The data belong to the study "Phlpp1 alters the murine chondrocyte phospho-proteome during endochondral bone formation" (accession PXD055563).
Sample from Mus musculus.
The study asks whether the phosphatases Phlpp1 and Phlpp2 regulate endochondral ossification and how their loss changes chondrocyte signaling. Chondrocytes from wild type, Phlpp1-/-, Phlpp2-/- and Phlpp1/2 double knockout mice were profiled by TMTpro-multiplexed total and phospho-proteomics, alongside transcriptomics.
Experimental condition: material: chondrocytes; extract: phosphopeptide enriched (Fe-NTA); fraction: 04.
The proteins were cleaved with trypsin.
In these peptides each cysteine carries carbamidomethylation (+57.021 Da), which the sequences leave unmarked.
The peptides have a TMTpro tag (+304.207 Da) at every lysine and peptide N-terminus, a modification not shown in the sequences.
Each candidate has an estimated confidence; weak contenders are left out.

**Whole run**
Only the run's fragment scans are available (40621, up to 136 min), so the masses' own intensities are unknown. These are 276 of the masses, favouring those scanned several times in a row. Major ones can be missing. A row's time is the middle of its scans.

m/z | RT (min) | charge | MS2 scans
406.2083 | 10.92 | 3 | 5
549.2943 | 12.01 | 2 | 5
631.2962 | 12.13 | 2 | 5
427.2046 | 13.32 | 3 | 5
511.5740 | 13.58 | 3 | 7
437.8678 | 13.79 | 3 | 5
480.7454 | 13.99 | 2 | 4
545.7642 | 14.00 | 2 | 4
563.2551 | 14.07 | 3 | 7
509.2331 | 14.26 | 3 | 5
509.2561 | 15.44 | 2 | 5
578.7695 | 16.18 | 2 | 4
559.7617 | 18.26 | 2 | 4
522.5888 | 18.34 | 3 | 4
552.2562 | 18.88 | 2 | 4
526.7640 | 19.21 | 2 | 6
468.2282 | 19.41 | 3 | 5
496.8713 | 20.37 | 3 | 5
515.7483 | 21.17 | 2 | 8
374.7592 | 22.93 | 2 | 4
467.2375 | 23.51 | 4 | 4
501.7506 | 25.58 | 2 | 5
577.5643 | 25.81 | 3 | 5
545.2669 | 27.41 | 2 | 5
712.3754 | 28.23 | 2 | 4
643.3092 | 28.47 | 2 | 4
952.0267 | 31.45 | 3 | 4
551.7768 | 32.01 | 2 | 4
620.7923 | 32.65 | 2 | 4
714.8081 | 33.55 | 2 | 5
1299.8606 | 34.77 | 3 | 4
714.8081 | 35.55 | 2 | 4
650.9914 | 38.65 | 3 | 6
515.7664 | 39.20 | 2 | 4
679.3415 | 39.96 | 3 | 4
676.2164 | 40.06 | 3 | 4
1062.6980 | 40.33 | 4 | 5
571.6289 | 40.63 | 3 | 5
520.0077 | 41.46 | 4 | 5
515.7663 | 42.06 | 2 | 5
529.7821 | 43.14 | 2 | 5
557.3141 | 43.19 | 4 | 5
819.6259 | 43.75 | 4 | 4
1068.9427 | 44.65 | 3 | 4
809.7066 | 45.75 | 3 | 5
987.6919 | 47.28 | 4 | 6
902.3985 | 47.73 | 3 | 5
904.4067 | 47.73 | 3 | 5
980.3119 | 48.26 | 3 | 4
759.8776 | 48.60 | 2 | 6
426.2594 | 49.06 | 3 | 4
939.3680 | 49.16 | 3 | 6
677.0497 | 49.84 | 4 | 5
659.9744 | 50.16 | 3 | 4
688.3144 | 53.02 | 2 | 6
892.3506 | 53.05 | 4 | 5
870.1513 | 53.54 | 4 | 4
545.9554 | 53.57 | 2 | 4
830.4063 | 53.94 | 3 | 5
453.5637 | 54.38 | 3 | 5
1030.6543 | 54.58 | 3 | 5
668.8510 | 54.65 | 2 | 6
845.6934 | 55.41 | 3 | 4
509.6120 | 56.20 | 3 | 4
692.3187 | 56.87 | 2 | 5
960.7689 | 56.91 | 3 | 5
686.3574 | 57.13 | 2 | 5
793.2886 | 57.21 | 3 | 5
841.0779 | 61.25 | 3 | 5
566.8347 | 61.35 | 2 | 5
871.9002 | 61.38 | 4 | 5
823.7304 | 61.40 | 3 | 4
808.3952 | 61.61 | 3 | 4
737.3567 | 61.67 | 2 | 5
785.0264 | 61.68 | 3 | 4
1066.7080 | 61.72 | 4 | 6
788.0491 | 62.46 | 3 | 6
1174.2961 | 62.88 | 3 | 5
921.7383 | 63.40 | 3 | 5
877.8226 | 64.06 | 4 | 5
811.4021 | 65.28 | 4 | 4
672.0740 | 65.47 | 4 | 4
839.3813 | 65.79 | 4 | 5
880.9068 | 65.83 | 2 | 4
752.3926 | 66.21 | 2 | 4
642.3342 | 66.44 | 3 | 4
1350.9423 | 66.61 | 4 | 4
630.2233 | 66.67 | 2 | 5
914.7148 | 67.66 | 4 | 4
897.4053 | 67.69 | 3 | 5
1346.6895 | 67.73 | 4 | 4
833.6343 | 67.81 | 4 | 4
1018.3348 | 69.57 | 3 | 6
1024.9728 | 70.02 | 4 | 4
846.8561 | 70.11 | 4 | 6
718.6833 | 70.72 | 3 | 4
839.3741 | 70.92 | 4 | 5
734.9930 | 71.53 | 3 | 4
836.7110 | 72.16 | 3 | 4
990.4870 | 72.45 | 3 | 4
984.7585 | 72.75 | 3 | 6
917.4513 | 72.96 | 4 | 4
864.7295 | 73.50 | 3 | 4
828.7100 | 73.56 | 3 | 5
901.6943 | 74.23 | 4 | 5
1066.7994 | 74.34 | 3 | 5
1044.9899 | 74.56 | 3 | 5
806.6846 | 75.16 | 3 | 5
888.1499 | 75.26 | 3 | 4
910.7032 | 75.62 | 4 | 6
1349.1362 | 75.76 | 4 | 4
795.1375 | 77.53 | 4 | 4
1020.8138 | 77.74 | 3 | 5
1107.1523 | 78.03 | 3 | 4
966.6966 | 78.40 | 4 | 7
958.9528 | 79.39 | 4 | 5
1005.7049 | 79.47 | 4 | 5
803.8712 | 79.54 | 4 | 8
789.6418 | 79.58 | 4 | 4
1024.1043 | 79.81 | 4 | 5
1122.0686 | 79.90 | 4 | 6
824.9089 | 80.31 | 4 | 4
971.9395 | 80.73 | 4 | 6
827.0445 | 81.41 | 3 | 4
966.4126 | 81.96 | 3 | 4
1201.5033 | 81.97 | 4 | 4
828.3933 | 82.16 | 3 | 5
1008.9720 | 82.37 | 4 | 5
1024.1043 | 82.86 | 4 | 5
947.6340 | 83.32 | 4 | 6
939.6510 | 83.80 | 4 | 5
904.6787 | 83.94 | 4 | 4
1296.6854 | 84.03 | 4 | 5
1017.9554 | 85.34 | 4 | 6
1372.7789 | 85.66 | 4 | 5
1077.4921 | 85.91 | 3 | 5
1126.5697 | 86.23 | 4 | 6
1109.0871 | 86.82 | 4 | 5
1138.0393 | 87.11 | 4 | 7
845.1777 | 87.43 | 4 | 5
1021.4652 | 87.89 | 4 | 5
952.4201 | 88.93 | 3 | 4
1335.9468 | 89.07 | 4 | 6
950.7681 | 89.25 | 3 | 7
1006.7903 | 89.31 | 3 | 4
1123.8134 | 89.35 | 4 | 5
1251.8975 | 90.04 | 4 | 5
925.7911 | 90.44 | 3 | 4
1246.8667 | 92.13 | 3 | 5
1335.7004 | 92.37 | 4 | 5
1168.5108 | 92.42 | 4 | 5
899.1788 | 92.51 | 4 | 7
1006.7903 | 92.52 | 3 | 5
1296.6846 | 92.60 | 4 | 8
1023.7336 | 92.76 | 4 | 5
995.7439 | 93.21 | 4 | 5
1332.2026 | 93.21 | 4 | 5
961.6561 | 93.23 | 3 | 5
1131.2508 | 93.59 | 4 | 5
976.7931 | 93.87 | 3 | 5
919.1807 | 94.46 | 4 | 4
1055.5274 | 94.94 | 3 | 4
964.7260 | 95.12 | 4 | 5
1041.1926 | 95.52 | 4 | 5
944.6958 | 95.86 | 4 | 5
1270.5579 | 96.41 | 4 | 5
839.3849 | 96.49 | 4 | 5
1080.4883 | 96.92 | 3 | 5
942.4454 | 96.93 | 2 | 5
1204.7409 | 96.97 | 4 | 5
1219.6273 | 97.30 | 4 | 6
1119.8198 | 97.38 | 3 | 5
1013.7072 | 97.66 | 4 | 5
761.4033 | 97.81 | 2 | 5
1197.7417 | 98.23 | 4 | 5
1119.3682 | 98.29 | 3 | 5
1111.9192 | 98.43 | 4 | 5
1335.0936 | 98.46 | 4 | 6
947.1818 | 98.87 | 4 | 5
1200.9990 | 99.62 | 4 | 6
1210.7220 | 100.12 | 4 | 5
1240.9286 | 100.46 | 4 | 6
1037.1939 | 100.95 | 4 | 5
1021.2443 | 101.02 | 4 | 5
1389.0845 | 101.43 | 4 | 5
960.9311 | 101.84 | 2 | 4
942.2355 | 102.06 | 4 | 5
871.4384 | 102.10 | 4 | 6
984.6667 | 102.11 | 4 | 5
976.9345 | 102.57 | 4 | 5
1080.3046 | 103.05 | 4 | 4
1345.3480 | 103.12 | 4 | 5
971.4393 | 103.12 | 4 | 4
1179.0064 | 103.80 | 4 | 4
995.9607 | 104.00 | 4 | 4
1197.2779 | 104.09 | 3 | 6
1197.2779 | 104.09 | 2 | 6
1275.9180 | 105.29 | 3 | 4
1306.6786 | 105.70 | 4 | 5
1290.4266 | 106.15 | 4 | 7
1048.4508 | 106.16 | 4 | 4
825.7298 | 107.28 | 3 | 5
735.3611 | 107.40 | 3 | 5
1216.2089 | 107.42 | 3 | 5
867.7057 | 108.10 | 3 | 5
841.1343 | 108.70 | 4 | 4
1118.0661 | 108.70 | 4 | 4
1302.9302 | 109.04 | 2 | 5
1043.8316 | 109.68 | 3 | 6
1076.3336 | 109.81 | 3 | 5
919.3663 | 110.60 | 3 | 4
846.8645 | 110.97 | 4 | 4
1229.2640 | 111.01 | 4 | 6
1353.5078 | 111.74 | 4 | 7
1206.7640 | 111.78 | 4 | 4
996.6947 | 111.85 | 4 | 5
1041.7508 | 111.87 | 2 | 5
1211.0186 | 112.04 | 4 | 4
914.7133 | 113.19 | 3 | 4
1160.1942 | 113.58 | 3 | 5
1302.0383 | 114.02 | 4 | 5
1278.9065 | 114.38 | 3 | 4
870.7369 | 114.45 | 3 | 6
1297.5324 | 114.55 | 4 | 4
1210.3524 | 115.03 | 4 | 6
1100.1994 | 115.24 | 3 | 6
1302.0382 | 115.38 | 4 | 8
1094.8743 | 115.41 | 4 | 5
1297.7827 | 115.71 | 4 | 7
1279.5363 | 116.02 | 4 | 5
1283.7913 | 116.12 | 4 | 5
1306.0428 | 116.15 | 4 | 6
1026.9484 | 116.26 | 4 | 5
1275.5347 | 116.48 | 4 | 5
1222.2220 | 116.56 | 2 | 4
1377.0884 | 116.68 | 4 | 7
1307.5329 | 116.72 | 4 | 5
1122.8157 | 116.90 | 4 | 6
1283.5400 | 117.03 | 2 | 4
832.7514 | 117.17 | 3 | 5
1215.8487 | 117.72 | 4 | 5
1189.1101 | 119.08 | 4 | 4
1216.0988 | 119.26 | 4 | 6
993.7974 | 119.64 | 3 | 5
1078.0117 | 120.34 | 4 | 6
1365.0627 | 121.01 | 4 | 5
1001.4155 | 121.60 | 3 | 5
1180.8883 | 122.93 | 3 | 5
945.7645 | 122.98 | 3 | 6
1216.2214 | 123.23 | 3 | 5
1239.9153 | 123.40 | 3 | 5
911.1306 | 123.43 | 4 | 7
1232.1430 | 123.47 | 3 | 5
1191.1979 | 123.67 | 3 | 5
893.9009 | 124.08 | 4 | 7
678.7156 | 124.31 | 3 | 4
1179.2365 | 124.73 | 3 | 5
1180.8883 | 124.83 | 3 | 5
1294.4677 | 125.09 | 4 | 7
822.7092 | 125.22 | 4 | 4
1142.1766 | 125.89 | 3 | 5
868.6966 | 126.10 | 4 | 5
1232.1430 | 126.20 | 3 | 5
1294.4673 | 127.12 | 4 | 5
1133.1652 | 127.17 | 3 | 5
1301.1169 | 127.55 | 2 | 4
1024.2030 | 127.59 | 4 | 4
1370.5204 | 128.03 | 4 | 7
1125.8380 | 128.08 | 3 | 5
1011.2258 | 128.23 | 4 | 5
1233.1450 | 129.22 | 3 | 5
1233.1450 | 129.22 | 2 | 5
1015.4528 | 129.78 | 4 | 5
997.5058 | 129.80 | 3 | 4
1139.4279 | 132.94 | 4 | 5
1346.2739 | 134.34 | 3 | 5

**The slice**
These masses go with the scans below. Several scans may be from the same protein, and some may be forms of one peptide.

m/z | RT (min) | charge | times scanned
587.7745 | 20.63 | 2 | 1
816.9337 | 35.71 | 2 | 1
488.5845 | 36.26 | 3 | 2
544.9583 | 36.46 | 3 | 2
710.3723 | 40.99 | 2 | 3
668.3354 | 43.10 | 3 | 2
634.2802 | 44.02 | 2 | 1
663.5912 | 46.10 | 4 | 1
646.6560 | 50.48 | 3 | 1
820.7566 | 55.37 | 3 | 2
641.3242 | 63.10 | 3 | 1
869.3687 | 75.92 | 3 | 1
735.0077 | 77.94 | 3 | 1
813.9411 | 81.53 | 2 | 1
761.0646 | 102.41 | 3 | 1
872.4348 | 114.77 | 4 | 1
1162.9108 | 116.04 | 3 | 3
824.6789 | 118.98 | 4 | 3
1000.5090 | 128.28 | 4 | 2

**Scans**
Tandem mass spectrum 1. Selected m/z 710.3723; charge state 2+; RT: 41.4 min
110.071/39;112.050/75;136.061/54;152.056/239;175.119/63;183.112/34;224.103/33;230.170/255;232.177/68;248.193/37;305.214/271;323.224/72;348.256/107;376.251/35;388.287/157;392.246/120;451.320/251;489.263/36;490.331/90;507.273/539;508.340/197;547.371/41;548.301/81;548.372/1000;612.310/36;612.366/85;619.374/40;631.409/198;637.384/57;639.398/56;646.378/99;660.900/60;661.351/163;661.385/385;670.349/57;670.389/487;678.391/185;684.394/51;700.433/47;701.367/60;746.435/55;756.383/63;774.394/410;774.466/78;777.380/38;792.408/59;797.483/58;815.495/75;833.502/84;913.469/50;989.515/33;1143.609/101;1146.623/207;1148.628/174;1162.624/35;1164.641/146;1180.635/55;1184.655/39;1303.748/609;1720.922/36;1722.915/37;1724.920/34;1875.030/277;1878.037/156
Assignments: 451.320: y1+ +K | 548.372: y2+ +P | 913.469: y5+ +PST[+79.9663] | 392.246: b1+ +S | 507.273: b2+ +D | 631.409: y3-H3PO4+ | 815.495: y5-H3PO4+ | 489.263: b2-H2O+ | 774.394: b5-H3PO4+ | 661.385: parent-H3PO4++ | 701.367: parent-H2O++ | 305.214: tag ion
Interpretation: SDPST[+79.9663]PK (0.95)
Protein: Ribosomal L1 domain-containing protein 1 (Rsl1d1, Q8BVY0)

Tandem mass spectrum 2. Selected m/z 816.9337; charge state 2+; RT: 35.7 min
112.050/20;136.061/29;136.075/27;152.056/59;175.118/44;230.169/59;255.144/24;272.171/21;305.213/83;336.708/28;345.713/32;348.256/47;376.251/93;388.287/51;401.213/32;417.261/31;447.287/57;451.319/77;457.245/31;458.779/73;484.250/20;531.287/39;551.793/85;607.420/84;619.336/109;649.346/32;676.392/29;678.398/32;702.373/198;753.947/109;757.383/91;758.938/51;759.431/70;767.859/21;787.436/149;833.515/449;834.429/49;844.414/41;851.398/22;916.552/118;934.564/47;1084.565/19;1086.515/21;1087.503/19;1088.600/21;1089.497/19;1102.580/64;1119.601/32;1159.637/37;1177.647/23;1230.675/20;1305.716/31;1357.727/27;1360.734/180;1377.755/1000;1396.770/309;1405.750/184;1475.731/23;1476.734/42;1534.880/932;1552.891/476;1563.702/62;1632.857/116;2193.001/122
Assignments: 451.319: y1+ +K | 607.420: y2+ +R | 833.515: y4+ +PE | 417.261: y4++ | 376.251: b1+ +A | 447.287: b2+ +A | 619.336: b4+ +GD | 916.552: y5-H3PO4+ | 458.779: y5-H3PO4++ | 1088.600: y7-H3PO4+ | 1159.637: y8-H3PO4+ | 702.373: b5-H3PO4+ | 1084.565: b8-H3PO4+ | 348.256: a1+ | 1632.857: parent+ | 305.213: tag ion
Interpretation: AAGDT[+79.9663]PERK (0.99)
Protein: Protein capicua homolog (Cic, Q924A2)

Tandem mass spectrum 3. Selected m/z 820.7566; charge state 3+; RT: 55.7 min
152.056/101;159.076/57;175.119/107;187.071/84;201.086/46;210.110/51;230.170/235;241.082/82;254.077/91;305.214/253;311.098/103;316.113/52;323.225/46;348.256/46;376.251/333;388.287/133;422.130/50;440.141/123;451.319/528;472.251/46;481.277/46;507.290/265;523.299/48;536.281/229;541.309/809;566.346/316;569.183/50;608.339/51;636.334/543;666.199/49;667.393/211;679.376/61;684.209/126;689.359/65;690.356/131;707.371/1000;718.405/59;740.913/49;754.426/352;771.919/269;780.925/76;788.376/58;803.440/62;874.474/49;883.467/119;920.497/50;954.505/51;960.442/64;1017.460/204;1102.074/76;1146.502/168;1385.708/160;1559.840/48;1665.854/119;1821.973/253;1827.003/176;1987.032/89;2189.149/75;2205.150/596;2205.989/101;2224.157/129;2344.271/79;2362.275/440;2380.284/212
Assignments: 175.119: y1+ +R | 541.309: y5+ | 376.251: b1+ +A | 536.281: b2+ +C | 690.356: b4+ +PG | 803.440: b5+ +L | 874.474: b6+ +A | 523.299: y5-H2O+ | 1559.840: y14-H3PO4+ | 1827.003: y17-H3PO4+ | 1987.032: y18-H3PO4+ | 1821.973: b14-H3PO4+ | 348.256: a1+ | 305.214: tag ion
Interpretation: ACPGLAGSASGSKS[+79.9663]PPATR (0.70); else ACPGLAGS[+79.9663]ASGSKSPPATR (0.10)
The peaks do not settle the modification site.
Protein: Protein capicua homolog (Cic, Q924A2), if the peptide is right

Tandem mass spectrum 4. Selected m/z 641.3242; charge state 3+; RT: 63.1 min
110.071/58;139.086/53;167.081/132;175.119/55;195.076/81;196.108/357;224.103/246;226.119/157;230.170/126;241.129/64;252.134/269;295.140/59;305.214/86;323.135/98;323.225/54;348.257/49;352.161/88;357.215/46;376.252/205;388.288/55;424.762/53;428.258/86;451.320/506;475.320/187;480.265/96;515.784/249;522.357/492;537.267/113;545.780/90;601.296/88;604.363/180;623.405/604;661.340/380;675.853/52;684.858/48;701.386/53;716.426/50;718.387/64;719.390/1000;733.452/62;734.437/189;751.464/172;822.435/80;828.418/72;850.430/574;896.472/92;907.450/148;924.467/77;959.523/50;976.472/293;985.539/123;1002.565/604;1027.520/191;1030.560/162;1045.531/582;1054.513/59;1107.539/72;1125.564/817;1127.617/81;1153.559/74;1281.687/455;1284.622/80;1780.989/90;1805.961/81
Assignments: 451.320: y1+ +K | 522.357: y2+ +A | 623.405: y3+ +T | 751.464: y4+ +Q | 424.762: y5++ +P | 376.252: b1+ +A | 475.320: b2+ +V | 604.363: b3+ +E | 719.390: b4+ +D | 850.430: b5+ +M | 907.450: b6+ +G | 733.452: y4-H2O+ | 734.437: y4-NH3+ | 701.386: b4-H2O+ | 976.472: b7-H3PO4+ | 348.257: a1+ | 822.435: a5+ | 226.119: int. PQ | 305.214: tag ion
Interpretation: AVEDMGS[+79.9663]PQTAK (0.99)
Protein: Clustered mitochondria protein homolog (Cluh, Q5SW19)

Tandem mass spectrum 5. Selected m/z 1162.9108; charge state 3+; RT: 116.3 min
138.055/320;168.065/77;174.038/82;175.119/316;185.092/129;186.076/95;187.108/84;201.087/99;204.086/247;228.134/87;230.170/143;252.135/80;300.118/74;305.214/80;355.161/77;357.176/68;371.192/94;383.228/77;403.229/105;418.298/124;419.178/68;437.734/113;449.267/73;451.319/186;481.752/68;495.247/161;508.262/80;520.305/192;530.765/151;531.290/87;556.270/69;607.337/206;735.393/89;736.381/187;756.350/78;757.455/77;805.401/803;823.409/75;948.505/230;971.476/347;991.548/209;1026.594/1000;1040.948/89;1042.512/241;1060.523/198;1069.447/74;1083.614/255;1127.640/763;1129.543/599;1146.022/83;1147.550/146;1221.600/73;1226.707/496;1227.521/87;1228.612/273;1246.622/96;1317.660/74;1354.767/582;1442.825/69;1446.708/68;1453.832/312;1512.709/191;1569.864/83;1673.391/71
Assignments: 175.119: y1+ +R | 403.229: y3+ +LD | 531.290: y4+ +Q | 757.455: y6+ +LL | 1026.594: y9+ +PTA | 1127.640: y10+ +T | 1226.707: y11+ +V | 1354.767: y12+ +Q | 1453.832: y13+ +V | 449.267: b2+ +GS | 520.305: b3+ +A | 607.337: b4+ +S | 736.381: b5+ +E | 805.401: b6-H3PO4+ | 1069.447: b8-H2O+ | 1060.523: b9-H3PO4+ | 1147.550: b10-H3PO4+ | 1227.521: b10-H2O+ | 1246.622: b11-H3PO4+ | 1317.660: b12-H3PO4+ | 1446.708: b13-H3PO4+ | 185.092: int. PS | 187.108: int. SV | 201.087: int. AE | 228.134: int. VQ | 357.176: int. QLD | 371.192: int. VAEA | 383.228: int. PTAL | 419.178: int. TTTD | 305.214: tag ion
Interpretation: GSASES[+79.9663]PSASVAEATTTDVQVTPTALLQLDR (0.65); else GSASESPS[+79.9663]ASVAEATTTDVQVTPTALLQLDR (0.35)
The peaks do not settle the modification site.
Protein: Ribosomal L1 domain-containing protein 1 (Rsl1d1, Q8BVY0)

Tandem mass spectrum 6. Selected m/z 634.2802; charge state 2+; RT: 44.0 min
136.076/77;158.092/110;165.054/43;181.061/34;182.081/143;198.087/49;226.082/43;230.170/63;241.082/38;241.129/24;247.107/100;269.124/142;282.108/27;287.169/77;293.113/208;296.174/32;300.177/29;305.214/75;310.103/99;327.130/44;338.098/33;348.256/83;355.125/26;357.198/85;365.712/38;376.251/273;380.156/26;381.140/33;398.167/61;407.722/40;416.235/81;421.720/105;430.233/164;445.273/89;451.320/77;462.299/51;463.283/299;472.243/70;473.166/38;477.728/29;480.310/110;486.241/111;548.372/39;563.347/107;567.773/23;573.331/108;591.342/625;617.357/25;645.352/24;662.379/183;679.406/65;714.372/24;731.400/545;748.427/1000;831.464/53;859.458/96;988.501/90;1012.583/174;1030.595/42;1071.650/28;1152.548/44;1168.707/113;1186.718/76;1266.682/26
Assignments: 182.081: y1+ +Y | 376.251: b1+ +A | 463.283: b2+ +S | 591.342: b3+ +Q | 662.379: b4+ +A | 293.113: y2-H2O+ | 445.273: b2-H2O+ | 573.331: b3-H2O+ | 645.352: b4-NH3+ | 731.400: b5-H3PO4+ | 859.458: b6-H3PO4+ | 988.501: b7-H3PO4+ | 348.256: a1+ | 563.347: a3+ | 136.076: imm Y | 305.214: tag ion
Interpretation: ASQAS[+79.9663]QEY (0.95)
Protein: Histone H2AX (H2ax, P27661)

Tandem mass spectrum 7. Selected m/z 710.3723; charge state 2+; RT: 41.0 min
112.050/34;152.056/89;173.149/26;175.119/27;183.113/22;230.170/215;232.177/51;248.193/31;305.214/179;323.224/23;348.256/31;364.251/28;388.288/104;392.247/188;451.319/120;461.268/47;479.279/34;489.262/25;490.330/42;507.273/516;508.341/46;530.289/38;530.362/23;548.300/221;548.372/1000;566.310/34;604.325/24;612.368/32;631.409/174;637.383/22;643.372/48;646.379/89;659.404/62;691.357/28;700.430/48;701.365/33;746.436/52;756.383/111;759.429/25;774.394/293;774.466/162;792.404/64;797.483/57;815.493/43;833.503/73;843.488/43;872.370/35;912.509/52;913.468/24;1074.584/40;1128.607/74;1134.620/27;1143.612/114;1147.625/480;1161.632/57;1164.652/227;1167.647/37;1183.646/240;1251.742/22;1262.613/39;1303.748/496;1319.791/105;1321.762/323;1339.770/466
Same precursor as scan 1 and at about the same time. The peaks in common include scan 1's b1+, b2+, y1+, y2+ and y5+.
Assignments: 451.319: y1+ +K | 548.372: y2+ +P | 913.468: y5+ +PST[+79.9663] | 392.247: b1+ +S | 507.273: b2+ +D | 604.325: b3+ +P | 691.357: b4+ +S | 872.370: b5+ +T[+79.9663] | 530.362: y2-H2O+ | 631.409: y3-H3PO4+ | 815.493: y5-H3PO4+ | 489.262: b2-H2O+ | 774.394: b5-H3PO4+ | 364.251: a1+ | 479.279: a2+ | 701.365: parent-H2O++ | 305.214: tag ion
Interpretation: SDPST[+79.9663]PK (0.99)
Protein: Ribosomal L1 domain-containing protein 1 (Rsl1d1, Q8BVY0)

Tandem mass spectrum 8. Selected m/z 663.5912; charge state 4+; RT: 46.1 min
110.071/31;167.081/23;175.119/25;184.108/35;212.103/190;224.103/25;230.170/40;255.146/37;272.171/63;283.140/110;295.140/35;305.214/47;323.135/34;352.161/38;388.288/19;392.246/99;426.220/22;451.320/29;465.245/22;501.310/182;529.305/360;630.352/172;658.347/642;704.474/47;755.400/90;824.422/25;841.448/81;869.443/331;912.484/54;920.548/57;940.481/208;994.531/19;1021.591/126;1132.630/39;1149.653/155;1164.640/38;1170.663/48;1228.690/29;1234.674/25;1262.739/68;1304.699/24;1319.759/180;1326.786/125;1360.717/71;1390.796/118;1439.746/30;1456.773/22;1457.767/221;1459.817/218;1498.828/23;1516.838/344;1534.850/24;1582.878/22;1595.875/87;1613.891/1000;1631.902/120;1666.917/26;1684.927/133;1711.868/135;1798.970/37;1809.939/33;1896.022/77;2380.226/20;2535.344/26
Assignments: 175.119: y1+ +R | 272.171: y2+ +P | 704.474: y3+ +K | 920.548: y5+ +SE | 1021.591: y6+ +T | 1149.653: y7+ +Q | 1262.739: y8+ +I | 1319.759: y9+ +G | 1390.796: y10+ +A | 1711.868: y13+ +PGS[+79.9663] | 392.246: b1+ +S | 529.305: b2+ +H | 658.347: b3+ +E | 755.400: b4+ +P | 869.443: b5+ +N | 940.481: b6+ +A | 255.146: y2-NH3+ | 1132.630: y7-NH3+ | 1459.817: y11-H3PO4+ | 1516.838: y12-H3PO4+ | 1613.891: y13-H3PO4+ | 1684.927: y14-H3PO4+ | 1798.970: y15-H3PO4+ | 1896.022: y16-H3PO4+ | 426.220: b5-H2O++ | 501.310: a2+ | 630.352: a3+ | 841.448: a5+ | 912.484: a6+ | 184.108: int. PN-CO | 212.103: int. PN | 283.140: int. PNA | 110.071: imm H | 305.214: tag ion
Interpretation: SHEPNAPGS[+79.9663]AGIQTSEKPR (0.99)
Protein: Mitotic deacetylase associated SANT domain protein (Mideas, E9Q2I4)

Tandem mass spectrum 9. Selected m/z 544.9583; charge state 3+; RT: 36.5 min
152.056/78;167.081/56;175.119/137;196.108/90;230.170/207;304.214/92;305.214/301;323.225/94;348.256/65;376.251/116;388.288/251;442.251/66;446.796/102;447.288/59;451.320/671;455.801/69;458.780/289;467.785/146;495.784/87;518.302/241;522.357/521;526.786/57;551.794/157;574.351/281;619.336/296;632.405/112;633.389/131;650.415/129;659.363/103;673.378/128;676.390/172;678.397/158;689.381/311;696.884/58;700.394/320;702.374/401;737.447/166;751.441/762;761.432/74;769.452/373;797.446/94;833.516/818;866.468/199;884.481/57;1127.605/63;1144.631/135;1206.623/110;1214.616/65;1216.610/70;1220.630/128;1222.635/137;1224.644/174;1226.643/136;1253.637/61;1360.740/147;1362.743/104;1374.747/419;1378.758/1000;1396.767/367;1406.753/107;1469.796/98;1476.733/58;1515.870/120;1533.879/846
Same neutral mass as scan 2, in a different charge state. Shared peaks include that scan's b1+, b2+, b4+, y1+ and y4+.
Assignments: 451.320: y1+ +K | 304.214: y2++ +R | 833.516: y4+ +PE | 376.251: b1+ +A | 447.288: b2+ +A | 619.336: b4+ +GD | 458.780: y5-H3PO4++ | 702.374: b5-H3PO4+ | 348.256: a1+ | 305.214: tag ion
Interpretation: AAGDT[+79.9663]PERK (0.99)
Protein: Protein capicua homolog (Cic, Q924A2)

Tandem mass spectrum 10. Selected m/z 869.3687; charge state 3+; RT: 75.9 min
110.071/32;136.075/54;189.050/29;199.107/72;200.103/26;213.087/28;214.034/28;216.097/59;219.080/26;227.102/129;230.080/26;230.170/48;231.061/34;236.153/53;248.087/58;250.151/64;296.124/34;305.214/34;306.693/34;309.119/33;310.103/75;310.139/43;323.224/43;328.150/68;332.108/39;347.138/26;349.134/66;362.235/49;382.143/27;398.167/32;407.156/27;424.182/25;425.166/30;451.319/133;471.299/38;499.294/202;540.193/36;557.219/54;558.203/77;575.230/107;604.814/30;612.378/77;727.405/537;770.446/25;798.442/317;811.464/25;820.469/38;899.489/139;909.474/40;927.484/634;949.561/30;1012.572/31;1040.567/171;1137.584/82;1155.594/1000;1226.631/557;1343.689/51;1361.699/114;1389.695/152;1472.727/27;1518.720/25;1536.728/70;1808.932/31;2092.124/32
Assignments: 248.087: y2+ +ND | 349.134: y3+ +T | 575.230: y5+ +PE | 362.235: b1+ +G | 499.294: b2+ +H | 250.151: b2++ | 612.378: b3+ +L | 306.693: b3++ | 727.405: b4+ +D | 798.442: b5+ +A | 927.484: b6+ +E | 1040.567: b7+ +L | 1155.594: b8+ +D | 1226.631: b9+ +A | 1389.695: b10+ +Y | 1536.728: b11+ +M[+15.9949] | 231.061: y2-NH3+ | 332.108: y3-NH3+ | 557.219: y5-H2O+ | 558.203: y5-NH3+ | 909.474: b6-H2O+ | 1137.584: b8-H2O+ | 604.814: b9-H2O++ | 1472.727: b11-CH4SO+ | 1518.720: b11-H2O+ | 471.299: a2+ | 770.446: a5+ | 899.489: a6+ | 1012.572: a7+ | 1361.699: a10+ | 199.107: int. PE-CO | 200.103: int. AQ | 213.087: int. DP | 216.097: int. TN | 219.080: int. M[+15.9949]A | 227.102: int. PE | 310.139: int. PET-H2O | 328.150: int. PET | 347.138: int. M[+15.9949]AQ | 382.143: int. AYM[+15.9949] | 110.071: imm H | 136.075: imm Y | 305.214: tag ion
Interpretation: GHLDAELDAYM[+15.9949]AQT[+79.9663]DPETND (0.99)
Protein: Chromatin target of PRMT1 protein (Chtop, Q9CY57)

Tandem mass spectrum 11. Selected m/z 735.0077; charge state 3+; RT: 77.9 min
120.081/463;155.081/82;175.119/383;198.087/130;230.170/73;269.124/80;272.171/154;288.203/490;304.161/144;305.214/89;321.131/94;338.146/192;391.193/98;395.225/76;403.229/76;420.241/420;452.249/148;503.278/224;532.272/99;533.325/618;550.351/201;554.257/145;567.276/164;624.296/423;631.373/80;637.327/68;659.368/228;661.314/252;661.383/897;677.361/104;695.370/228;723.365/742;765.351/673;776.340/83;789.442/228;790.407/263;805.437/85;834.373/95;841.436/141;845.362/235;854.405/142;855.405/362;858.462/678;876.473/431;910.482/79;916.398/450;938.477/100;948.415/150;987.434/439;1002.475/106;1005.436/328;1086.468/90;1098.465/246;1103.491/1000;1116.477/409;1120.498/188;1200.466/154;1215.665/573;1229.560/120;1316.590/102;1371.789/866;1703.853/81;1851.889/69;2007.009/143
Assignments: 175.119: y1+ +R | 288.203: y2+ +L | 403.229: y3+ +D | 532.272: y4+ +E | 661.314: y5+ +E | 776.340: y6+ +D | 420.241: b1+ +D | 533.325: b2+ +L | 661.383: b3+ +Q | 789.442: b4+ +Q | 876.473: b5+ +S | 845.362: y7-H3PO4+ | 916.398: y8-H3PO4+ | 987.434: y9-H3PO4+ | 1116.477: y10-H3PO4+ | 1229.560: y11-H3PO4+ | 1316.590: y12-H3PO4+ | 858.462: b5-H2O+ | 305.214: tag ion
Interpretation: DLQQSIEAAS[+79.9663]DEEDLR (0.99)
Protein: Protein kinase C and casein kinase II substrate protein 3 (Pacsin3, Q99JB8)

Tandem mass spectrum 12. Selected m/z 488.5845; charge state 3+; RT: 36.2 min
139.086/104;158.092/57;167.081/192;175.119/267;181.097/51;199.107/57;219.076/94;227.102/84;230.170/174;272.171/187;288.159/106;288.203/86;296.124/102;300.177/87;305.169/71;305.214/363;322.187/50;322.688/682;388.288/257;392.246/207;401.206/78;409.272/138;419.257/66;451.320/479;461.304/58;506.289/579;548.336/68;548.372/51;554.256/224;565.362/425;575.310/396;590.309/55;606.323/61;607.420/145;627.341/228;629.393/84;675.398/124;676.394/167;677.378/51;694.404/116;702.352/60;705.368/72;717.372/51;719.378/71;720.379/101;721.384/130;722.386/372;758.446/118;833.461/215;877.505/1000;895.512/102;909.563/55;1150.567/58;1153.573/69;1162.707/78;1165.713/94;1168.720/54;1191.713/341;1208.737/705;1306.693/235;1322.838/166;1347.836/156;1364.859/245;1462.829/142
Assignments: 451.320: y1+ +K | 565.362: y2+ +N | 694.404: y3+ +E | 392.246: b1+ +S | 506.289: b2+ +N | 548.336: y2-NH3+ | 676.394: y3-H2O+ | 677.378: y3-NH3+ | 575.310: b3-H3PO4+ | 305.214: tag ion
Interpretation: SNS[+79.9663]PENK (0.99)
Protein: WW domain-containing adapter protein with coiled-coil (Wac, Q924H7)

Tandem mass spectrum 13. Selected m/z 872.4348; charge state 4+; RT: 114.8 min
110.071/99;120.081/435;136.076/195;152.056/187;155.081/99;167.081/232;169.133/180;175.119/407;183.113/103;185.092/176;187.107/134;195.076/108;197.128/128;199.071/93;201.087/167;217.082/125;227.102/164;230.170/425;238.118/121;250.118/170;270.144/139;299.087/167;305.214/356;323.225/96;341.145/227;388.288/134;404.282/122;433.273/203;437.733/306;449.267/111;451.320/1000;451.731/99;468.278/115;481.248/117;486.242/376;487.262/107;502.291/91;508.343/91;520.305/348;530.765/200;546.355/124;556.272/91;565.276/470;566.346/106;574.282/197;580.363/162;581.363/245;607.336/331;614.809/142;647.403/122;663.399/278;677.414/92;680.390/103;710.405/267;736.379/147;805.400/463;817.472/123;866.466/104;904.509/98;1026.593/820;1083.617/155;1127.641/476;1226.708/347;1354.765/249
Assignments: 175.119: y1+ +R | 1026.593: y9+ | 1127.641: y10+ +T | 1226.708: y11+ +V | 1354.765: y12+ +Q | 449.267: b2+ +GS | 520.305: b3+ +A | 607.336: b4+ +S | 736.379: b5+ +E | 502.291: b3-H2O+ | 805.400: b6-H3PO4+ | 270.144: int. PTA | 305.214: tag ion
Interpretation: GSASES[+79.9663]PSASVAEATTTDVQVTPTALLQLDR (0.90)
Protein: Ribosomal L1 domain-containing protein 1 (Rsl1d1, Q8BVY0)

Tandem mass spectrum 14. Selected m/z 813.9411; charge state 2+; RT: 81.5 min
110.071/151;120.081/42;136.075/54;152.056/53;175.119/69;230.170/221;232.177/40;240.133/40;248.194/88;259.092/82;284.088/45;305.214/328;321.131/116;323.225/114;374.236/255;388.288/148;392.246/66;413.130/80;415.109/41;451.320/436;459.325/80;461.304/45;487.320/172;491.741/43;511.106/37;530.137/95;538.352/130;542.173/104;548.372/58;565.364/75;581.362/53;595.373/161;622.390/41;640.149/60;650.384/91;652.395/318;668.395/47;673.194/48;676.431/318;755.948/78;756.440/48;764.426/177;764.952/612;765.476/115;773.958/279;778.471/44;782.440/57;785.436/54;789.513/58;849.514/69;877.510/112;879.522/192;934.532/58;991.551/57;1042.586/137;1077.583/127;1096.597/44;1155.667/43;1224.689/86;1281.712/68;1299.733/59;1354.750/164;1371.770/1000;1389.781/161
Assignments: 451.320: y1+ +K | 538.352: y2+ +S | 595.373: y3+ +G | 652.395: y4+ +G | 765.476: y5+ +L | 879.522: y6+ +N | 1042.586: y7+ +Y | 1155.667: y8+ +L | 374.236: y5-H2O++ | 487.320: b2-H3PO4+ | 650.384: b3-H3PO4+ | 764.426: b4-H3PO4+ | 877.510: b5-H3PO4+ | 934.532: b6-H3PO4+ | 991.551: b7-H3PO4+ | 764.952: parent-H3PO4++ | 136.075: imm Y | 305.214: tag ion
Interpretation: S[+79.9663]LYNLGGSK (0.99)
Protein: Keratin, type II cytoskeletal 5 (KRT5, P13647, Homo sapiens) (or a close relative), a common contaminant

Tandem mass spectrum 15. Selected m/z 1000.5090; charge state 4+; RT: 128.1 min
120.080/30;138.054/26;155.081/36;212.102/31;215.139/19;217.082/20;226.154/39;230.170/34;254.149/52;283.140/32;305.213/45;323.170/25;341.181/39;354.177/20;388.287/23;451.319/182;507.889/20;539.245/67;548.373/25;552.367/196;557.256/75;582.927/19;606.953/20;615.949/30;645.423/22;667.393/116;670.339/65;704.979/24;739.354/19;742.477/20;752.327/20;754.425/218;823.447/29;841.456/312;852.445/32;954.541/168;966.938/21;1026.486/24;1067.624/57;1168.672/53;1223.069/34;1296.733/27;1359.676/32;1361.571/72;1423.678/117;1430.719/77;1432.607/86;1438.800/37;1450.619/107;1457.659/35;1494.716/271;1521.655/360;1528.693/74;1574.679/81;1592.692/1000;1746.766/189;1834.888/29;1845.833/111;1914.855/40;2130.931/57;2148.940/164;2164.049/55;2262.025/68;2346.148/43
Assignments: 451.319: y1+ +K | 552.367: y2+ +T | 667.393: y3+ +D | 754.425: y4+ +S | 841.456: y5+ +S | 954.541: y6+ +L | 1067.624: y7+ +L | 1168.672: y8+ +T | 1296.733: y9+ +Q | 1438.800: y11+ +AA | 1450.619: b10+ | 1521.655: b11+ +A | 1592.692: b12+ +A | 1746.766: b14+ +PG | 1845.833: b15+ +V | 966.938: b16++ +S | 2148.940: b18+ +SE | 2262.025: b19+ +L | 823.447: y5-H2O+ | 1361.571: b9-H2O+ | 1432.607: b10-H2O+ | 1423.678: b11-H3PO4+ | 1457.659: b11-CH4SO+ | 752.327: b11-H2O++ | 1494.716: b12-H3PO4+ | 1528.693: b12-CH4SO+ | 1574.679: b12-H2O+ | 1834.888: b16-H3PO4+ | 1914.855: b16-H2O+ | 2130.931: b18-H2O+ | 2164.049: b19-H3PO4+ | 1223.069: b21-NH3++ | 155.081: int. PG | 215.139: int. TL | 217.082: int. SE | 254.149: int. PGV | 341.181: int. PGVS | 557.256: int. PGVSSE | 305.213: tag ion
Interpretation: ERSM[+15.9949]S[+79.9663]ETGTAAAPGVSSELLSVAAQTLLSSDTK (0.40); else ERSM[+15.9949]SET[+79.9663]GTAAAPGVSSELLSVAAQTLLSSDTK (0.30); else ERS[+79.9663]M[+15.9949]SETGTAAAPGVSSELLSVAAQTLLSSDTK (0.25); else ERSM[+15.9949]SETGT[+79.9663]AAAPGVSSELLSVAAQTLLSSDTK (0.05)
The peaks do not settle the modification site.
Protein: Protein capicua homolog (Cic, Q924A2)

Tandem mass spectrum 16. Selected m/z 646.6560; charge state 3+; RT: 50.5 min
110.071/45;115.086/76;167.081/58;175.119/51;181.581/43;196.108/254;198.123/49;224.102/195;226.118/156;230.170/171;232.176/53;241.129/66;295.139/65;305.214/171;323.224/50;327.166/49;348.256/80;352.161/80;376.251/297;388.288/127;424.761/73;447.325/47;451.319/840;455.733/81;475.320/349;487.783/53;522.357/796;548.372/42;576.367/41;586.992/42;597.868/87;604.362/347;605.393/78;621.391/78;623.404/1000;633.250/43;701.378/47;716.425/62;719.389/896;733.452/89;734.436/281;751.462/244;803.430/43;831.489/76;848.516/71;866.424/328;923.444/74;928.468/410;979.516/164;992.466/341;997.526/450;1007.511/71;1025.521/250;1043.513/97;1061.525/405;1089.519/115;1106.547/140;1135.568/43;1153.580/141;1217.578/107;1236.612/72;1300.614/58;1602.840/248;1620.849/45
Compared with scan 4, the neutral mass is about 16.00 Da heavier. Recurring here: that scan's b2+, b3+, b4+, y1+, y2+, y3+, y4+ and y5++. Shifted by that mass: that scan's b5+ to 866.424, b6+ to 923.444.
Assignments: 451.319: y1+ +K | 522.357: y2+ +A | 623.404: y3+ +T | 751.462: y4+ +Q | 848.516: y5+ +P | 424.761: y5++ | 376.251: b1+ +A | 475.320: b2+ +V | 604.362: b3+ +E | 719.389: b4+ +D | 866.424: b5+ +M[+15.9949] | 923.444: b6+ +G | 605.393: y3-H2O+ | 733.452: y4-H2O+ | 734.436: y4-NH3+ | 831.489: y5-NH3+ | 487.783: y7-H3PO4++ | 1236.612: y9-H3PO4+ | 701.378: b4-H2O+ | 992.466: b7-H3PO4+ | 1089.519: b8-H3PO4+ | 1217.578: b9-H3PO4+ | 348.256: a1+ | 447.325: a2+ | 576.367: a3+ | 198.123: int. PQ-CO | 226.118: int. PQ | 327.166: int. PQT | 305.214: tag ion
Interpretation: AVEDM[+15.9949]GS[+79.9663]PQTAK (0.99)
Protein: Clustered mitochondria protein homolog (Cluh, Q5SW19)

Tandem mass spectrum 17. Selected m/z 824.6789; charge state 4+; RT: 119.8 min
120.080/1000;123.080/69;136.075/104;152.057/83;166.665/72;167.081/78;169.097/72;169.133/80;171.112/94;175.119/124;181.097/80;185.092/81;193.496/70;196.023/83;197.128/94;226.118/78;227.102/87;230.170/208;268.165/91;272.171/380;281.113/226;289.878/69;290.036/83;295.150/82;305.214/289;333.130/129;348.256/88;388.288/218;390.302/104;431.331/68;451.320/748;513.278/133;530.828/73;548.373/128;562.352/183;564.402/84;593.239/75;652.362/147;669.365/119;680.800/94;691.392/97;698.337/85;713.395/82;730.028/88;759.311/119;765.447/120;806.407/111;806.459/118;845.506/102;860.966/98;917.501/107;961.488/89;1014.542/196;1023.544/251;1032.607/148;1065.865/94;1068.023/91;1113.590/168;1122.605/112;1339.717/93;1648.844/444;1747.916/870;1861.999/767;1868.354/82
Assignments: 175.119: y1+ +R | 272.171: y2+ +P | 652.362: b3+ +FAE | 765.447: b4+ +L | 1861.999: b13+ | 1023.544: b15++ +PS | 1122.605: b17++ +PT | 513.278: y5-H3PO4+ | 593.239: y5-H2O+ | 713.395: y7-H3PO4+ | 1014.542: b15-H2O++ | 1113.590: b17-H2O++ | 120.080: imm F | 305.214: tag ion
Interpretation: FAELPEFRPEEVLPSPTLQSLATS[+79.9663]PR (0.85)
Protein: Protein capicua homolog (Cic, Q924A2)

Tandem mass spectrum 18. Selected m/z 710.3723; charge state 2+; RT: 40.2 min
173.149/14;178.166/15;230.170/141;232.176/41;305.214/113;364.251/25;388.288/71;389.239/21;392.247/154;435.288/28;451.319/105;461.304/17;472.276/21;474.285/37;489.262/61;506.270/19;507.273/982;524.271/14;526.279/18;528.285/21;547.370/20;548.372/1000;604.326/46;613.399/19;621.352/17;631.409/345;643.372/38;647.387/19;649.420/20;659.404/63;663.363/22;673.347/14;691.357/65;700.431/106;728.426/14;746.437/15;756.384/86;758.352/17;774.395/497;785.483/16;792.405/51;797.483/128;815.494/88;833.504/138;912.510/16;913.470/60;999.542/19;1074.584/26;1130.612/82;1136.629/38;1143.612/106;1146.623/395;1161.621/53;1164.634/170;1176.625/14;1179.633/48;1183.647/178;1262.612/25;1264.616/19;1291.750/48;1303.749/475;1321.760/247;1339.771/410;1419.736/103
The same precursor as scan 1. The peaks in common include scan 1's b1+, b2+, y1+, y2+ and y5+.
Assignments: 451.319: y1+ +K | 548.372: y2+ +P | 913.470: y5+ +PST[+79.9663] | 392.247: b1+ +S | 507.273: b2+ +D | 604.326: b3+ +P | 691.357: b4+ +S | 631.409: y3-H3PO4+ | 815.494: y5-H3PO4+ | 489.262: b2-H2O+ | 673.347: b4-H2O+ | 774.395: b5-H3PO4+ | 364.251: a1+ | 663.363: a4+ | 1419.736: parent+ | 305.214: tag ion
Interpretation: SDPST[+79.9663]PK (0.98)
Protein: Ribosomal L1 domain-containing protein 1 (Rsl1d1, Q8BVY0)

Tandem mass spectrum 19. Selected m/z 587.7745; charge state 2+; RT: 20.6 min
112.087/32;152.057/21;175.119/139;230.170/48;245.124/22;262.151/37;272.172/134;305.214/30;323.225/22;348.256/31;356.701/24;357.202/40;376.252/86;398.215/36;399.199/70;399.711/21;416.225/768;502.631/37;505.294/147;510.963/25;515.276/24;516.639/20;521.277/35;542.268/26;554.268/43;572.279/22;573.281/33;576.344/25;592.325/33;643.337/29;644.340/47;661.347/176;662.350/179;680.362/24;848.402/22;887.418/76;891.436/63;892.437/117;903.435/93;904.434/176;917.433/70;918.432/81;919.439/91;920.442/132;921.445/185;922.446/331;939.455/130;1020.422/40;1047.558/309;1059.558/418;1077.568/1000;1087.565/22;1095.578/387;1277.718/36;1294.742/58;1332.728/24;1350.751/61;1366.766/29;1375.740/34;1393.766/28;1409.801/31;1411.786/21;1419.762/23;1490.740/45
Assignments: 175.119: y1+ +R | 262.151: y2+ +S | 416.225: y4+ +PG | 376.252: b1+ +A | 505.294: b2+ +E | 592.325: b3+ +S | 245.124: y2-NH3+ | 398.215: y4-H2O+ | 399.199: y4-NH3+ | 572.279: y6-H3PO4+ | 661.347: b4-H3PO4+ | 348.256: a1+ | 112.087: imm R-NH3 | 305.214: tag ion
Interpretation: AESS[+79.9663]PGSR (0.99)
Protein: ETS translocation variant 3 (Etv3, Q8R4Z4)

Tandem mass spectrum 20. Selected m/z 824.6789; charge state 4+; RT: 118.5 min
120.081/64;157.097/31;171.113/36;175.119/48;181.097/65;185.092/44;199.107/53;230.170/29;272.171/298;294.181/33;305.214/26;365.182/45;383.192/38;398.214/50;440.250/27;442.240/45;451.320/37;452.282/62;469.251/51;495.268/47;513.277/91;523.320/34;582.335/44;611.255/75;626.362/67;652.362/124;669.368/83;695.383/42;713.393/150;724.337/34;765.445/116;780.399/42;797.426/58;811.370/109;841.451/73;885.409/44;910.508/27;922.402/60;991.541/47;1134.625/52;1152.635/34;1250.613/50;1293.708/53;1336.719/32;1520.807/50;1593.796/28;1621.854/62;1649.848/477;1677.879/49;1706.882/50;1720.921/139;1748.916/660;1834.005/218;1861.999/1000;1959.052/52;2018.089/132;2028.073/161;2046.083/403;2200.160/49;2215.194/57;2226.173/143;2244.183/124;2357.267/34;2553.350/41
Same precursor as scan 17. Recurring here: scan 17's b3+, b4+, b13+, y1+ and y2+.
Assignments: 175.119: y1+ +R | 272.171: y2+ +P | 611.255: y5+ +ATS[+79.9663] | 724.337: y6+ +L | 811.370: y7+ +S | 1250.613: y11+ | 452.282: b1+ +F | 523.320: b2+ +A | 652.362: b3+ +E | 765.445: b4+ +L | 991.541: b6+ +PE | 1520.807: b10+ | 1649.848: b11+ +E | 1748.916: b12+ +V | 1861.999: b13+ +L | 1959.052: b14+ +P | 2046.083: b15+ +S | 2244.183: b17+ +PT | 2357.267: b18+ +L | 442.240: y4-H3PO4+ | 513.277: y5-H3PO4+ | 626.362: y6-H3PO4+ | 713.393: y7-H3PO4+ | 841.451: y8-H3PO4+ | 922.402: y8-NH3+ | 1152.635: y11-H3PO4+ | 1336.719: y13-H3PO4+ | 2028.073: b15-H2O+ | 2226.173: b17-H2O+ | 1621.854: a11+ | 1720.921: a12+ | 1834.005: a13+ | 2018.089: a15+ | 157.097: int. PS-CO | 171.113: int. PT-CO | 181.097: int. PT-H2O | 185.092: int. PS | 199.107: int. PT | 383.192: int. PSPT | 440.250: int. PTLQ | 120.081: imm F | 305.214: tag ion
Interpretation: FAELPEFRPEEVLPSPTLQSLATS[+79.9663]PR (0.90); else FAELPEFRPEEVLPSPTLQSLAT[+79.9663]SPR (0.05)
The peaks do not settle the modification site.
Protein: Protein capicua homolog (Cic, Q924A2)

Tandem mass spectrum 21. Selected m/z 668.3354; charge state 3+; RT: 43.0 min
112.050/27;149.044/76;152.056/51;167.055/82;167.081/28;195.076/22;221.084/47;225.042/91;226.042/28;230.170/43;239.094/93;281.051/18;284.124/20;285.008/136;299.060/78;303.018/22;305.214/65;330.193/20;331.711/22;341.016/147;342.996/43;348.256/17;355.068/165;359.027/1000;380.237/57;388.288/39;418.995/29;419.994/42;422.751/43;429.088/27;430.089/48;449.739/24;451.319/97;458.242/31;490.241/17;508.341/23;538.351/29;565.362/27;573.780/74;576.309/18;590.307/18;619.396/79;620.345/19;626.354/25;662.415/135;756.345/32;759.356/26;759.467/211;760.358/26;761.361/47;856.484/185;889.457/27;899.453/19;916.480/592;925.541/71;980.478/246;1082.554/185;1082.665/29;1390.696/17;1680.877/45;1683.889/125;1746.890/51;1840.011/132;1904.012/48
Assignments: 451.319: y1+ +K | 565.362: y2+ +N | 662.415: y3+ +P | 331.711: y3++ | 759.467: y4+ +P | 380.237: y4++ | 980.478: b6+ | 925.541: y6-H3PO4+ | 916.480: b6-CH4SO+ | 573.780: b8-H3PO4++ | 305.214: tag ion
Interpretation: M[+15.9949]RDAADPS[+79.9663]PPNK (0.90)
Protein: WW domain-containing adapter protein with coiled-coil (Wac, Q924H7)

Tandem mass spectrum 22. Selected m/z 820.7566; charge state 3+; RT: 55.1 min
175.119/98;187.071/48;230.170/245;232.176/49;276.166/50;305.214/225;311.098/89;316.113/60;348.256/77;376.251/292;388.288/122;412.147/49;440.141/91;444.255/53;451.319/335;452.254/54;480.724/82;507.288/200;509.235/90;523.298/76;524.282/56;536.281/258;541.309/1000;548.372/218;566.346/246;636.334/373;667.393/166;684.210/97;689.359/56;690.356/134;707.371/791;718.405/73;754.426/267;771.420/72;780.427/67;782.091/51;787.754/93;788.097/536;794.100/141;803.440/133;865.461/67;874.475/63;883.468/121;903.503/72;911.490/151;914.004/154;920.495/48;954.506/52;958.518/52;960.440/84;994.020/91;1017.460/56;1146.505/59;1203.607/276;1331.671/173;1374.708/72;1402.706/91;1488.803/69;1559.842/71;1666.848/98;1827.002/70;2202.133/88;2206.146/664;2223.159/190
Assignments: 175.119: y1+ +R | 276.166: y2+ +T | 444.255: y4+ +PA | 541.309: y5+ +P | 376.251: b1+ +A | 536.281: b2+ +C | 690.356: b4+ +PG | 803.440: b5+ +L | 874.475: b6+ +A | 523.298: y5-H2O+ | 524.282: y5-NH3+ | 1488.803: y13-H3PO4+ | 1559.842: y14-H3PO4+ | 780.427: y14-H3PO4++ | 1827.002: y17-H3PO4+ | 914.004: y17-H3PO4++ | 994.020: y18-H3PO4++ | 911.490: b14-H3PO4++ | 348.256: a1+ | 788.097: parent-H3PO4+++ | 305.214: tag ion
Interpretation: ACPGLAGSASGSKS[+79.9663]PPATR (0.85); else ACPGLAGS[+79.9663]ASGSKSPPATR (0.05)
The peaks do not settle the modification site.
Protein: Protein capicua homolog (Cic, Q924A2)

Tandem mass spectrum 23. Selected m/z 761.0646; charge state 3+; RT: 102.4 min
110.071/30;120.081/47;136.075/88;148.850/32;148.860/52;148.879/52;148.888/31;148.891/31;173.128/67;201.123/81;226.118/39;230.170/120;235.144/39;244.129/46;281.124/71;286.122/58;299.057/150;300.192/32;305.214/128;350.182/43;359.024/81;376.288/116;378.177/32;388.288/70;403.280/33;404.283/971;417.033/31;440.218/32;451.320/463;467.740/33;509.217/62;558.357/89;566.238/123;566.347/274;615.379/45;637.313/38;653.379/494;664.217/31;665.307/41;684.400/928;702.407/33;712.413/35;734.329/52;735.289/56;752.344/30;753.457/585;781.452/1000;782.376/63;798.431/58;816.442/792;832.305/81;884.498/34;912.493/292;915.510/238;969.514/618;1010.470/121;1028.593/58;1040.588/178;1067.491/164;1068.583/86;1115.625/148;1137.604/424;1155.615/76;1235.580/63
Assignments: 451.320: y1+ +K | 566.347: y2+ +D | 653.379: y3+ +S | 816.442: y4+ +Y | 915.510: y5+ +V | 1028.593: y6+ +L | 1115.625: y7+ +S | 404.283: b1+ +V | 558.357: b3+ +PG | 615.379: b4+ +G | 782.376: b5+ +S[+79.9663] | 1010.470: b7+ +PM | 1067.491: b8+ +G | 798.431: y4-H2O+ | 684.400: b5-H3PO4+ | 781.452: b6-H3PO4+ | 912.493: b7-H3PO4+ | 969.514: b8-H3PO4+ | 1068.583: b9-H3PO4+ | 1155.615: b10-H3PO4+ | 1235.580: b10-H2O+ | 376.288: a1+ | 173.128: int. SL-CO | 201.123: int. SL | 226.118: int. GVS-H2O | 244.129: int. GVS | 286.122: int. PMG | 300.192: int. VSL | 136.075: imm Y | 305.214: tag ion
Interpretation: VPGGS[+79.9663]PMGVSLVYSDK (0.99)
Protein: Protein capicua homolog (Cic, Q924A2)

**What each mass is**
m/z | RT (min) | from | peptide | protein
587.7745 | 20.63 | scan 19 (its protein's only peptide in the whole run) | AESS[+79.9663]PGSR | Etv3 (rests on one peptide)
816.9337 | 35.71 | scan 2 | AAGDT[+79.9663]PERK | Cic
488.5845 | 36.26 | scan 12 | SNS[+79.9663]PENK | Wac
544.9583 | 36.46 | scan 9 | AAGDT[+79.9663]PERK | Cic
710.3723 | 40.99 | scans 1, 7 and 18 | SDPST[+79.9663]PK | Rsl1d1
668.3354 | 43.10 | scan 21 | M[+15.9949]RDAADPS[+79.9663]PPNK | Wac
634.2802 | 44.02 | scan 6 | ASQAS[+79.9663]QEY | H2ax
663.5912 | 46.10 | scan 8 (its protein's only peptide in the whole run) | SHEPNAPGS[+79.9663]AGIQTSEKPR | Mideas (rests on one peptide)
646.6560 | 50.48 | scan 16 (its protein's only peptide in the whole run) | AVEDM[+15.9949]GS[+79.9663]PQTAK | Cluh (rests on one peptide)
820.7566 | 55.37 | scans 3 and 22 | ACPGLAGSASGSKS[+79.9663]PPATR (site uncertain) | Cic
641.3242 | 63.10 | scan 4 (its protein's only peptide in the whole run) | AVEDMGS[+79.9663]PQTAK | Cluh (rests on one peptide)
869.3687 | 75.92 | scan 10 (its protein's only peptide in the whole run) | GHLDAELDAYM[+15.9949]AQT[+79.9663]DPETND | Chtop (rests on one peptide)
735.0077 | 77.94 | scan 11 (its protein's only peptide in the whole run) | DLQQSIEAAS[+79.9663]DEEDLR | Pacsin3 (rests on one peptide)
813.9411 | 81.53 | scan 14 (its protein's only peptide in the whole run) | S[+79.9663]LYNLGGSK | KRT5 of Homo sapiens (or a close relative), a contaminant (rests on one peptide)
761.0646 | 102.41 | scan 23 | VPGGS[+79.9663]PMGVSLVYSDK | Cic
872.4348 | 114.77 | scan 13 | GSASES[+79.9663]PSASVAEATTTDVQVTPTALLQLDR | Rsl1d1
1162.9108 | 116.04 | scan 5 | GSASES[+79.9663]PSASVAEATTTDVQVTPTALLQLDR (site uncertain) | Rsl1d1
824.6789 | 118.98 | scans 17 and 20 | FAELPEFRPEEVLPSPTLQSLATS[+79.9663]PR (site uncertain) | Cic
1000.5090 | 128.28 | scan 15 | ERSM[+15.9949]S[+79.9663]ETGTAAAPGVSSELLSVAAQTLLSSDTK (site uncertain) | Cic

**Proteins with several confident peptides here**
- Scans 1, 5, 7, 13 and 18: 2 peptides of Ribosomal L1 domain-containing protein 1 (Rsl1d1, Q8BVY0). These scans cover residues 3-33 and 381-387 of its 452 residues.
- Scans 2, 9, 15, 17, 20, 22 and 23: 5 peptides of Protein capicua homolog (Cic, Q924A2). These scans cover residues 7-25, 1204-1236, 1621-1636, 2217-2225 and 2261-2286 of its 2510 residues. Scan 3 may belong here too.
- Scans 12 and 21: 2 peptides of WW domain-containing adapter protein with coiled-coil (Wac, Q924H7). These scans cover residues 46-57 and 62-68 of its 646 residues.